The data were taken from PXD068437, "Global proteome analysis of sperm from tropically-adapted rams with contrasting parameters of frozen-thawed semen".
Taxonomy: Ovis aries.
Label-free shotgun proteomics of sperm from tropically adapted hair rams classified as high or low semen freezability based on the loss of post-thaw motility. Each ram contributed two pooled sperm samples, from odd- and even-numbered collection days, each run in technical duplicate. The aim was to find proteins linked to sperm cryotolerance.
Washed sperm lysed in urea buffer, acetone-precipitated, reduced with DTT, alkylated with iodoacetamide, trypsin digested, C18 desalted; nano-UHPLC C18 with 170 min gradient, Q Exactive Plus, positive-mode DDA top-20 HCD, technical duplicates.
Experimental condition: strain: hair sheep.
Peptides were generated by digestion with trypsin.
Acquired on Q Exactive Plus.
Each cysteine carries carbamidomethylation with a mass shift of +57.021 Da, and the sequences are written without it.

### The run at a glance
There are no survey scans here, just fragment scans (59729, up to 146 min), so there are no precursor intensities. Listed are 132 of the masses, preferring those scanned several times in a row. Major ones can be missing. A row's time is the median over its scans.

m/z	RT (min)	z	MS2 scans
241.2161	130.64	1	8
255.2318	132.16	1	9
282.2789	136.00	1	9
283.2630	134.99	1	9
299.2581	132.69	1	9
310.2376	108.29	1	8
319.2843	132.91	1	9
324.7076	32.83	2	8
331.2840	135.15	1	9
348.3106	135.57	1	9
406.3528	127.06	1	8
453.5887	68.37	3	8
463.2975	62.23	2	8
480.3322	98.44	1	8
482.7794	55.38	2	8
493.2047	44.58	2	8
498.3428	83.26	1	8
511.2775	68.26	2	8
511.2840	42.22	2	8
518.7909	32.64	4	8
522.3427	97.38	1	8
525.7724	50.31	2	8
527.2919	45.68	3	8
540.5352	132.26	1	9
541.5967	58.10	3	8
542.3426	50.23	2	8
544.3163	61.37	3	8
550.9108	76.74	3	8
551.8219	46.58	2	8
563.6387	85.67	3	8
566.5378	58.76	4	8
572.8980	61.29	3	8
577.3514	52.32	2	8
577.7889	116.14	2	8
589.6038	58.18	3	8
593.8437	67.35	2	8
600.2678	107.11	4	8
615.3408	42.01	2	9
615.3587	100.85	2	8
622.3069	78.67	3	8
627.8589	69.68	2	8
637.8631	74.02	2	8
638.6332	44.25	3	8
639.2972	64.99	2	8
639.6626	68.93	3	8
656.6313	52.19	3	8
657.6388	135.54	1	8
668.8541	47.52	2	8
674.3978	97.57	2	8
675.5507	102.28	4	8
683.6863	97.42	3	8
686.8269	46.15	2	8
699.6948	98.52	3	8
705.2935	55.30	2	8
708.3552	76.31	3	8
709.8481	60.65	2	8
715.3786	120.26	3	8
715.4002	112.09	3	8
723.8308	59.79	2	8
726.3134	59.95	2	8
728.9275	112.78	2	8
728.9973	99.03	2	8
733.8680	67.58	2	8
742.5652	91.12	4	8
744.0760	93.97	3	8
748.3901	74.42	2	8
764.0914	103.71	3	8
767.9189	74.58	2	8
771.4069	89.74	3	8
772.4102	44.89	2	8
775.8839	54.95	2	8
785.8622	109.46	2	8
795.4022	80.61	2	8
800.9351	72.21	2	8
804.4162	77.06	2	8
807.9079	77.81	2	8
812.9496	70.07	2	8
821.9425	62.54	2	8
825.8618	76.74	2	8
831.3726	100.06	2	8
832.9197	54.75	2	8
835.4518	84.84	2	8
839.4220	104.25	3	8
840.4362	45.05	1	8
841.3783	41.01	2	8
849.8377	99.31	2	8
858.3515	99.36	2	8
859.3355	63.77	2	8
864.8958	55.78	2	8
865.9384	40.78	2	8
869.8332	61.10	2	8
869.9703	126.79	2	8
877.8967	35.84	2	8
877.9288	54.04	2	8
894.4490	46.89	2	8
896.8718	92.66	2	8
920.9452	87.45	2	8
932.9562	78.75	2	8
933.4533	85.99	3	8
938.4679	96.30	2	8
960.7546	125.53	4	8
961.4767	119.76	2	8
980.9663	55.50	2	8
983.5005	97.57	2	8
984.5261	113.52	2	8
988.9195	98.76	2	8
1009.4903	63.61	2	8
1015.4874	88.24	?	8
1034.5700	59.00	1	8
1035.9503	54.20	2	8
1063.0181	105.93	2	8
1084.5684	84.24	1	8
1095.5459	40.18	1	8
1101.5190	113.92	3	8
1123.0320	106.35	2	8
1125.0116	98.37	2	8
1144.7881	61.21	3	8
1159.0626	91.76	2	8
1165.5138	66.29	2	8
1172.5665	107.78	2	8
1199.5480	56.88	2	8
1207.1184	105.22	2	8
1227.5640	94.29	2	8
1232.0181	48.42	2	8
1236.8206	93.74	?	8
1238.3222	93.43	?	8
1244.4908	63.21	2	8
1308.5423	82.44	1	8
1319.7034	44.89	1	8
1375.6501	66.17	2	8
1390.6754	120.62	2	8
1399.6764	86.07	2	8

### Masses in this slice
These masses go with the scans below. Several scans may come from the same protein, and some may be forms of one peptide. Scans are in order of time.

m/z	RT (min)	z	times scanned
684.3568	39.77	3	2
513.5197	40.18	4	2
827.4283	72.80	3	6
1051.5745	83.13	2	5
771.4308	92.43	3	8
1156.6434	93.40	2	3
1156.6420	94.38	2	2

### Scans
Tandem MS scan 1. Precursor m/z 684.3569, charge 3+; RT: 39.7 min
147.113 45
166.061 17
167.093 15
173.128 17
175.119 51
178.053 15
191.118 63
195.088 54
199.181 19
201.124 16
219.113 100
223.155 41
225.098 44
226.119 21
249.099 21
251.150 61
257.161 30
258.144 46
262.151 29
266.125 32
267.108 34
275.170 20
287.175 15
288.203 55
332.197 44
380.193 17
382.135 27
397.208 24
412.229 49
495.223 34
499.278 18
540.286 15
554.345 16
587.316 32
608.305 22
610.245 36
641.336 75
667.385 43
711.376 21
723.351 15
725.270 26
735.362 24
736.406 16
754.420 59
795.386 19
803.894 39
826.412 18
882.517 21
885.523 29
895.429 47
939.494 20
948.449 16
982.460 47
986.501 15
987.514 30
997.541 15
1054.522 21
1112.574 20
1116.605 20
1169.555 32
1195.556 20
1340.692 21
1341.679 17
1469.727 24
Peaks accounted for:
- 147.113: y1
- 191.118: a2
- 219.113: b2
- 223.155: int(LH-CO)
- 249.099: int(HE-H2O)
- 251.150: int(LH)
- 257.161: y2-H2O
- 258.144: y2-NH3
- 266.125: int(QH)
- 267.108: int(HE)
- 275.170: y2
- 332.197: b3
- 380.193: int(LHE)
- 382.135: int(HED)
- 412.229: y3
- 495.223: int(LHED)
- 499.278: y8++
- 540.286: y4
- 641.336: y5
- 711.376: b6
- 735.362: y12++
- 736.406: y6-H2O
- 754.420: y6
- 795.386: y13-NH3++
- 803.894: y13++
- 826.412: b7
- 882.517: y7
- 939.494: b8
- 997.541: y8
- 1054.522: b9
- 1112.574: y9
- 1169.555: b10
- 1340.692: y11
- 1469.727: y12
Peptide call: FAILHEDLDDKLTQHQK
Confidence: 0.99
Close rivals: nothing close

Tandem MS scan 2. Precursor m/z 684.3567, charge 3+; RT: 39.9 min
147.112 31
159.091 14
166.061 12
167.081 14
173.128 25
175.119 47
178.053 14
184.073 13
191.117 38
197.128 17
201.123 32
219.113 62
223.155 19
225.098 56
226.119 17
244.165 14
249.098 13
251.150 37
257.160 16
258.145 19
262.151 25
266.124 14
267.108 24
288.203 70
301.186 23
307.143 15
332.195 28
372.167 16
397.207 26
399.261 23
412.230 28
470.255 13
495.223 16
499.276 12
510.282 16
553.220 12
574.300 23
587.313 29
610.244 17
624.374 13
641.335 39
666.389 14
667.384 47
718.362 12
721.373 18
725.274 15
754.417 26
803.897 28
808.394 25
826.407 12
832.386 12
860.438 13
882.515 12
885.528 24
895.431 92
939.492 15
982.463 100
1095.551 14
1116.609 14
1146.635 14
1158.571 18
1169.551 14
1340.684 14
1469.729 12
Same precursor as scan 1 and at about the same time. Recurring here: scan 1's y3, y5, y6, y7, y8++, y11, y12 and y13++.
Peaks accounted for:
- 147.112: y1
- 191.117: a2
- 219.113: b2
- 257.160: y2-H2O
- 258.145: y2-NH3
- 332.195: b3
- 412.230: y3
- 470.255: b8++
- 495.223: int(LHED)
- 499.276: y8++
- 641.335: y5
- 754.417: y6
- 803.897: y13++
- 808.394: b7-H2O
- 826.407: b7
- 860.438: y14++
- 882.515: y7
- 939.492: b8
- 1095.551: y9-NH3
- 1169.551: b10
- 1340.684: y11
- 1469.729: y12
Peptide call: FAILHEDLDDKLTQHQK
Confidence: 0.99
Close rivals: nothing close

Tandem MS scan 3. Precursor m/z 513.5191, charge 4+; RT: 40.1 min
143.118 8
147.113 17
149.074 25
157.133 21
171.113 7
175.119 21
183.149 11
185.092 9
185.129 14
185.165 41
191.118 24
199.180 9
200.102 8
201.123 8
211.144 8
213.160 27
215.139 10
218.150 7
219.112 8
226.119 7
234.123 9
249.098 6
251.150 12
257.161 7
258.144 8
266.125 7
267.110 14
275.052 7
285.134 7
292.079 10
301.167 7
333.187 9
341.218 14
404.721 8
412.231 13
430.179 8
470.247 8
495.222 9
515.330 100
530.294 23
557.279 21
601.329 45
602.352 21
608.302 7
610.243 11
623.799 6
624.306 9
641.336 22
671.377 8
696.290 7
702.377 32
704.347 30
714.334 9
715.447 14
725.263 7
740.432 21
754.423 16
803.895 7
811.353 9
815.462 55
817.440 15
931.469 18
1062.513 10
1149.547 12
Same neutral mass as scan 2, at another charge and at about the same time. Shared peaks include that scan's b2, b8++, y1, y3, y5, y6 and y13++.
Peaks accounted for:
- 147.113: y1
- 191.118: a2
- 219.112: b2
- 257.161: y2-H2O
- 258.144: y2-NH3
- 333.187: y8+++
- 412.231: y3
- 470.247: b8++
- 624.306: y5-NH3
- 641.336: y5
- 754.423: y6
- 803.895: y13++
Peptide call: FAILHEDLDDKLTQHQK
Confidence: 0.90
Close rivals: nothing close

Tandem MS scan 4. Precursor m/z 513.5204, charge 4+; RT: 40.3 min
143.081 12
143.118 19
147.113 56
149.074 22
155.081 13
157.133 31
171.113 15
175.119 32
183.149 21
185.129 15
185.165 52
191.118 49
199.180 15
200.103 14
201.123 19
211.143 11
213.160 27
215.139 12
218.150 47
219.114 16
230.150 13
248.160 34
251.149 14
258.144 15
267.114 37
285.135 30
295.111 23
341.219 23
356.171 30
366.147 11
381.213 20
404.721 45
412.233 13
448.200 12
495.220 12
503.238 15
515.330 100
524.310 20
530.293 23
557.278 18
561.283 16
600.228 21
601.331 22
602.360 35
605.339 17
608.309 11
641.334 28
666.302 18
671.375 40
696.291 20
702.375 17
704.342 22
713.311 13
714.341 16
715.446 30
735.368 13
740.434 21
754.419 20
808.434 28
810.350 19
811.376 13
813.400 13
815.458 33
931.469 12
The same neutral mass as scan 1, in a different charge state. Shared peaks include scan 1's b2, y1, y3, y5, y6 and y12++.
Peaks accounted for:
- 147.113: y1
- 191.118: a2
- 219.114: b2
- 258.144: y2-NH3
- 412.233: y3
- 641.334: y5
- 735.368: y12++
- 754.419: y6
Peptide call: FAILHEDLDDKLTQHQK
Confidence: 0.90
Close rivals: nothing close
Likely co-fragmented peptide: AFHFYLTK/2 at m/z 513.78, with y2 248.160, b3 356.171, b4 503.238, y4 524.310, b5 666.302, y5 671.375, y6 808.434

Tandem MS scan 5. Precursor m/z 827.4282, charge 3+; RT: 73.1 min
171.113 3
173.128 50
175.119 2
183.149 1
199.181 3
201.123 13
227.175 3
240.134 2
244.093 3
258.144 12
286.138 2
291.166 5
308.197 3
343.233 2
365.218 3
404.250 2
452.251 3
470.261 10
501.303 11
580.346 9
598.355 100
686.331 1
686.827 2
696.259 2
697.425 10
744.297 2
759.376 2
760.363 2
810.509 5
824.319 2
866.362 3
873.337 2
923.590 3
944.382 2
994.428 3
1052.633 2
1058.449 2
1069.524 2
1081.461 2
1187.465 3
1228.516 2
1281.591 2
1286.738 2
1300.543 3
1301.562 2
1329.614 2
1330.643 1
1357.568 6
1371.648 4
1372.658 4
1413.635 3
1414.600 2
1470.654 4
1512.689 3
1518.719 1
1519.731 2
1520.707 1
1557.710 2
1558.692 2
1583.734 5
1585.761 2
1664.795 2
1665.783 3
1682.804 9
Peaks accounted for:
- 171.113: int(GL)
- 173.128: a2
- 199.181: int(IL-CO)
- 201.123: b2
- 227.175: int(IL)
- 240.134: b3-H2O
- 244.093: int(DQ)
- 258.144: b3
- 286.138: int(GLD)
- 291.166: y3
- 308.197: int(PPL)
- 365.218: int(PPLG)
- 404.250: y4
- 452.251: int(PPLGS)
- 501.303: y5
- 580.346: y6-H2O
- 598.355: y6
- 697.425: y7
- 810.509: y8
- 923.590: y9
- 1052.633: y10
- 1286.738: y12
Peptide call: TVGLDQAEN(deam)HQSFEILVPPLGSK
Confidence: 0.45
Close rivals: TVGLDQ(deam)AENHQSFEILVPPLGSK, probability 0.40; TVGLDQAENHQ(deam)SFEILVPPLGSK, probability 0.10

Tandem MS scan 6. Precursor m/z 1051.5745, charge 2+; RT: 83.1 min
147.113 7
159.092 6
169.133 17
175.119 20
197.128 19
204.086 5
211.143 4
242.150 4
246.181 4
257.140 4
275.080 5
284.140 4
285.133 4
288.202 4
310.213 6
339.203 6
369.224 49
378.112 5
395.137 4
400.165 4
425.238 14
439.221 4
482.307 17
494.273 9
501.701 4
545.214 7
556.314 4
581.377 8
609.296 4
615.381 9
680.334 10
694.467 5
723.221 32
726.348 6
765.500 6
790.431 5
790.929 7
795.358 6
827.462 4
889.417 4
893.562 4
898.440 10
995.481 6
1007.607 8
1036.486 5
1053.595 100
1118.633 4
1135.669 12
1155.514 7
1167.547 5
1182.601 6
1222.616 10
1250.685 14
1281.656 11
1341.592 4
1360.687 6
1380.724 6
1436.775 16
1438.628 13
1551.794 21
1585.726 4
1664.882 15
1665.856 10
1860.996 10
Peaks accounted for:
- 159.092: imm(W)
- 175.119: y1
- 242.150: b3
- 310.213: int(PVL)
- 339.203: b4
- 369.224: y3
- 425.238: int(PVLD)
- 482.307: y4
- 581.377: y5
- 694.467: y6
- 726.348: int(PVLDWD)
- 765.500: y7
- 893.562: y8
- 1007.607: y9
- 1118.633: y10-NH3
- 1135.669: y10
- 1250.685: y11
- 1436.775: y12
- 1551.794: y13
- 1664.882: y14
- 1860.996: y16
Peptide call: AAVPVLDWDQNQALVLPPR
Confidence: 0.99
Close rivals: nothing close

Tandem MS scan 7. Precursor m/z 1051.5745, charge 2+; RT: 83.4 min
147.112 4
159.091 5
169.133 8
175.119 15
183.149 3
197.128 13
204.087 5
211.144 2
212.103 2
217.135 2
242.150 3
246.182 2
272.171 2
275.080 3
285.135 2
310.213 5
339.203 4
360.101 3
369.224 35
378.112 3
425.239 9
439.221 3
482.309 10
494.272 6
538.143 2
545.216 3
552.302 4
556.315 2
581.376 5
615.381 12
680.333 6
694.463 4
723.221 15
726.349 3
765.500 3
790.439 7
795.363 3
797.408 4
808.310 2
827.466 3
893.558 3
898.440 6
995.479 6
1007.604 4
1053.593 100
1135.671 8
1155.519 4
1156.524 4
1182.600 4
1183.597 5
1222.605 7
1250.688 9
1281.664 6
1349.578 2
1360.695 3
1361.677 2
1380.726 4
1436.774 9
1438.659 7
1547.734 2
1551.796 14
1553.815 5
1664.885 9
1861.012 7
Same precursor as scan 6 and at about the same time. Recurring here: scan 6's y8, y9, y10, y11, y12, y13, y14 and y16.
Peaks accounted for:
- 159.091: imm(W)
- 175.119: y1
- 242.150: b3
- 272.171: y2
- 310.213: int(PVL)
- 339.203: b4
- 369.224: y3
- 425.239: int(PVLD)
- 482.309: y4
- 581.376: y5
- 694.463: y6
- 726.349: int(PVLDWD)
- 765.500: y7
- 893.558: y8
- 1007.604: y9
- 1135.671: y10
- 1250.688: y11
- 1436.774: y12
- 1551.796: y13
- 1664.885: y14
- 1861.012: y16
Peptide call: AAVPVLDWDQNQALVLPPR
Confidence: 0.99
Close rivals: nothing close

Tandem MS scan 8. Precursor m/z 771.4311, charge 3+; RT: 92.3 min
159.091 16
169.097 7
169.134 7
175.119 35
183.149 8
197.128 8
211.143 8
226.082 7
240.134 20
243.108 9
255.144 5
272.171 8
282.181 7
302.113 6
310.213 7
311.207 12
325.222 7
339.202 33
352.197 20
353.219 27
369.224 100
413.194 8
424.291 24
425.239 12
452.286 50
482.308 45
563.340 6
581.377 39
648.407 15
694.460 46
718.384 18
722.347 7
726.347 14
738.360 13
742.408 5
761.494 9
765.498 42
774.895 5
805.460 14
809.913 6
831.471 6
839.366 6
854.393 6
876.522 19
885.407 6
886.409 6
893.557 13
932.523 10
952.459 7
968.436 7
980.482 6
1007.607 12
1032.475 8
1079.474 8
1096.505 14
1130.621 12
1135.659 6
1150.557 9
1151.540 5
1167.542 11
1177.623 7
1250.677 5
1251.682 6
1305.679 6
Relative to scan 6, this peptide measures about 210.14 Da heavier. The peaks in common include scan 6's y4, y5, y6, y7, y8, y9, y10 and y11. Moved by the same mass: that scan's b3 to 452.286 (b5 here).
Peaks accounted for:
- 159.091: imm(W)
- 169.097: int(PA)
- 169.134: int(VP-CO)
- 175.119: y1
- 183.149: a2
- 197.128: int(VP)
- 211.143: b2
- 240.134: int(PAA)
- 243.108: int(QN)
- 255.144: y2-NH3
- 272.171: y2
- 282.181: b3
- 302.113: int(DW)
- 310.213: int(PVL)
- 325.222: a4
- 339.202: int(PAAV)
- 352.197: y3-NH3
- 353.219: b4
- 369.224: y3
- 424.291: a5
- 425.239: int(PVLD)
- 452.286: b5
- 482.308: y4
- 581.377: y5
- 648.407: b7
- 694.460: y6
- 726.347: int(PVLDWD)
- 761.494: b8
- 765.498: y7
- 876.522: b9
- 893.557: y8
- 1007.607: y9
- 1135.659: y10
- 1177.623: b11
- 1250.677: y11
- 1251.682: y11 M+1
- 1305.679: b12
Peptide call: LPAAVPVLDWDQNQALVLPPR
Confidence: 0.99
Close rivals: nothing close

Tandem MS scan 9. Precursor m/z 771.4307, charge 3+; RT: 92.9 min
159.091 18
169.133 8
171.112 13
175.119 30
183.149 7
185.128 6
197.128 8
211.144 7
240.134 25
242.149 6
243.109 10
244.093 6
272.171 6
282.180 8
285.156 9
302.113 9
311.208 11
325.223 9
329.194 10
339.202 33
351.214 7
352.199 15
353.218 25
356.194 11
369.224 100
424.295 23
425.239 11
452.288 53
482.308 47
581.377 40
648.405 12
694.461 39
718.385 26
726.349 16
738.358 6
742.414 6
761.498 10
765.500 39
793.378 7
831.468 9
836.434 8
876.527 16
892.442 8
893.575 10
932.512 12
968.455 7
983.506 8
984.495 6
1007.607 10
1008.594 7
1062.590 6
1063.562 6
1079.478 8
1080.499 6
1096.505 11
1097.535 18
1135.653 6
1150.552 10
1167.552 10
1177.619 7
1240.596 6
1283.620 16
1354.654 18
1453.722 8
The same precursor as scan 8. Recurring here: that scan's y2, y3, y4, y5, y6, y7, y9 and y10.
Peaks accounted for:
- 159.091: imm(W)
- 169.133: int(VP-CO)
- 171.112: int(AV)
- 175.119: y1
- 183.149: a2
- 185.128: int(AL)
- 197.128: int(VP)
- 211.144: b2
- 240.134: int(PAA)
- 242.149: int(AAV)
- 243.109: int(QN)
- 244.093: int(DQ)
- 272.171: y2
- 282.180: b3
- 302.113: int(DW)
- 325.223: a4
- 339.202: int(PAAV)
- 351.214: y3-H2O
- 352.199: y3-NH3
- 353.218: b4
- 369.224: y3
- 425.239: int(PVLD)
- 452.288: b5
- 482.308: y4
- 581.377: y5
- 648.405: b7
- 694.461: y6
- 726.349: int(PVLDWD)
- 761.498: b8
- 765.500: y7
- 876.527: b9
- 1007.607: y9
- 1062.590: b10
- 1135.653: y10
- 1177.619: b11
Peptide call: LPAAVPVLDWDQNQALVLPPR
Confidence: 0.99
Close rivals: nothing close

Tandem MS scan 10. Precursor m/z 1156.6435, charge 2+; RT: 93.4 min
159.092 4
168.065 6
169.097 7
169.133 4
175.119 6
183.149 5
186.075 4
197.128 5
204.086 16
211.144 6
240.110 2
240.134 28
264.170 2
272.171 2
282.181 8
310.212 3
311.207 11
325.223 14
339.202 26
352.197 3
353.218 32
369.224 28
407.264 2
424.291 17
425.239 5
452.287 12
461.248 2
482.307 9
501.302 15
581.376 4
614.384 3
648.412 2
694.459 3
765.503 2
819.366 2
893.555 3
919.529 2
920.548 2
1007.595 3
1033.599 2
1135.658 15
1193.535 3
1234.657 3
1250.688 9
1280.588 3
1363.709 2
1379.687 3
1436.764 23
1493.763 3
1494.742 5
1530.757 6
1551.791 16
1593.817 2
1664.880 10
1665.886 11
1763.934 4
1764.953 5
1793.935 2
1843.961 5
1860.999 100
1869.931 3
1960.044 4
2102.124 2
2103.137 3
The same neutral mass as scan 8, in a different charge state. The peaks in common include scan 8's y4, y5, y6, y7, y8, y9, y10 and y11.
Peaks accounted for:
- 159.092: imm(W)
- 169.097: int(PA)
- 169.133: int(VP-CO)
- 175.119: y1
- 183.149: a2
- 197.128: int(VP)
- 211.144: b2
- 240.134: int(PAA)
- 264.170: b3-H2O
- 272.171: y2
- 282.181: b3
- 310.212: int(PVL)
- 325.223: a4
- 339.202: int(PAAV)
- 352.197: y3-NH3
- 353.218: b4
- 369.224: y3
- 407.264: int(VLPP)
- 424.291: a5
- 425.239: int(PVLD)
- 452.287: b5
- 482.307: y4
- 581.376: y5
- 648.412: b7
- 694.459: y6
- 765.503: y7
- 893.555: y8
- 1007.595: y9
- 1135.658: y10
- 1250.688: y11
- 1436.764: y12
- 1530.757: b14-NH3
- 1551.791: y13
- 1664.880: y14
- 1665.886: y14 M+1
- 1763.934: y15
- 1843.961: y16-NH3
- 1860.999: y16
- 1960.044: y17
- 2102.124: y19
- 2103.137: y19 M+1
Peptide call: LPAAVPVLDWDQNQALVLPPR
Confidence: 0.99
Close rivals: nothing close

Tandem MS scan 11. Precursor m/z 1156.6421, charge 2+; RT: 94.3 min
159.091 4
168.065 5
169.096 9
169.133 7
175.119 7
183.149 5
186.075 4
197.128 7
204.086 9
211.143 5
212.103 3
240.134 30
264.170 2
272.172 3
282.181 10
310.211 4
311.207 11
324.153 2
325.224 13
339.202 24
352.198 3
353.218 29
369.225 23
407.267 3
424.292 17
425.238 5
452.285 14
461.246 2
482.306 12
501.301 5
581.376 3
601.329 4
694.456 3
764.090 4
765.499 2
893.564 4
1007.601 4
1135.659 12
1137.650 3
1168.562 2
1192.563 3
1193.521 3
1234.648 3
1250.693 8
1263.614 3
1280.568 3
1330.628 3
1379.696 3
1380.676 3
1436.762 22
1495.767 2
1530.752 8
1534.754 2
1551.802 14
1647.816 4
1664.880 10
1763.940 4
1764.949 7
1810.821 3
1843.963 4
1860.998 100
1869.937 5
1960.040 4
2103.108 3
The same neutral mass as scan 9, in a different charge state. Shared peaks include that scan's y2, y3, y4, y5, y6, y7, y9 and y10.
Peaks accounted for:
- 159.091: imm(W)
- 169.096: int(PA)
- 169.133: int(VP-CO)
- 175.119: y1
- 183.149: a2
- 197.128: int(VP)
- 211.143: b2
- 240.134: int(PAA)
- 264.170: b3-H2O
- 272.172: y2
- 282.181: b3
- 310.211: int(PVL)
- 325.224: a4
- 339.202: int(PAAV)
- 352.198: y3-NH3
- 353.218: b4
- 369.225: y3
- 407.267: int(VLPP)
- 424.292: a5
- 425.238: int(PVLD)
- 452.285: b5
- 482.306: y4
- 581.376: y5
- 694.456: y6
- 765.499: y7
- 893.564: y8
- 1007.601: y9
- 1135.659: y10
- 1250.693: y11
- 1436.762: y12
- 1530.752: b14-NH3
- 1534.754: y13-NH3
- 1551.802: y13
- 1664.880: y14
- 1763.940: y15
- 1764.949: y15 M+1
- 1843.963: y16-NH3
- 1860.998: y16
- 1960.040: y17
Peptide call: LPAAVPVLDWDQNQALVLPPR
Confidence: 0.99
Close rivals: nothing close

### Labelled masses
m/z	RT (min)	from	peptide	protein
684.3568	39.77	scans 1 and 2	FAILHEDLDDKLTQHQK	Uncharacterized protein (A0AC11D5U1)
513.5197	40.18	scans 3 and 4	FAILHEDLDDKLTQHQK	Uncharacterized protein (A0AC11D5U1)
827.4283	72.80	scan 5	TVGLDQAEN(deam)HQSFEILVPPLGSK (site uncertain)	Uncharacterized protein (A0AC11D5U1)
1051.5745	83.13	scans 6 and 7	AAVPVLDWDQNQALVLPPR	Uncharacterized protein (A0AC11D5U1)
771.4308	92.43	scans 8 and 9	LPAAVPVLDWDQNQALVLPPR	Uncharacterized protein (A0AC11D5U1)
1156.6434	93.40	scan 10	LPAAVPVLDWDQNQALVLPPR	Uncharacterized protein (A0AC11D5U1)
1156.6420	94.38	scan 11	LPAAVPVLDWDQNQALVLPPR	Uncharacterized protein (A0AC11D5U1)

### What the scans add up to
- Scans 1, 2, 3, 4, 5, 6, 7, 8, 9, 10 and 11: 4 peptides of Uncharacterized protein (LOC101120000, A0AC11D5U1). These scans cover residues 111-148 and 155-177 of its 2635 residues.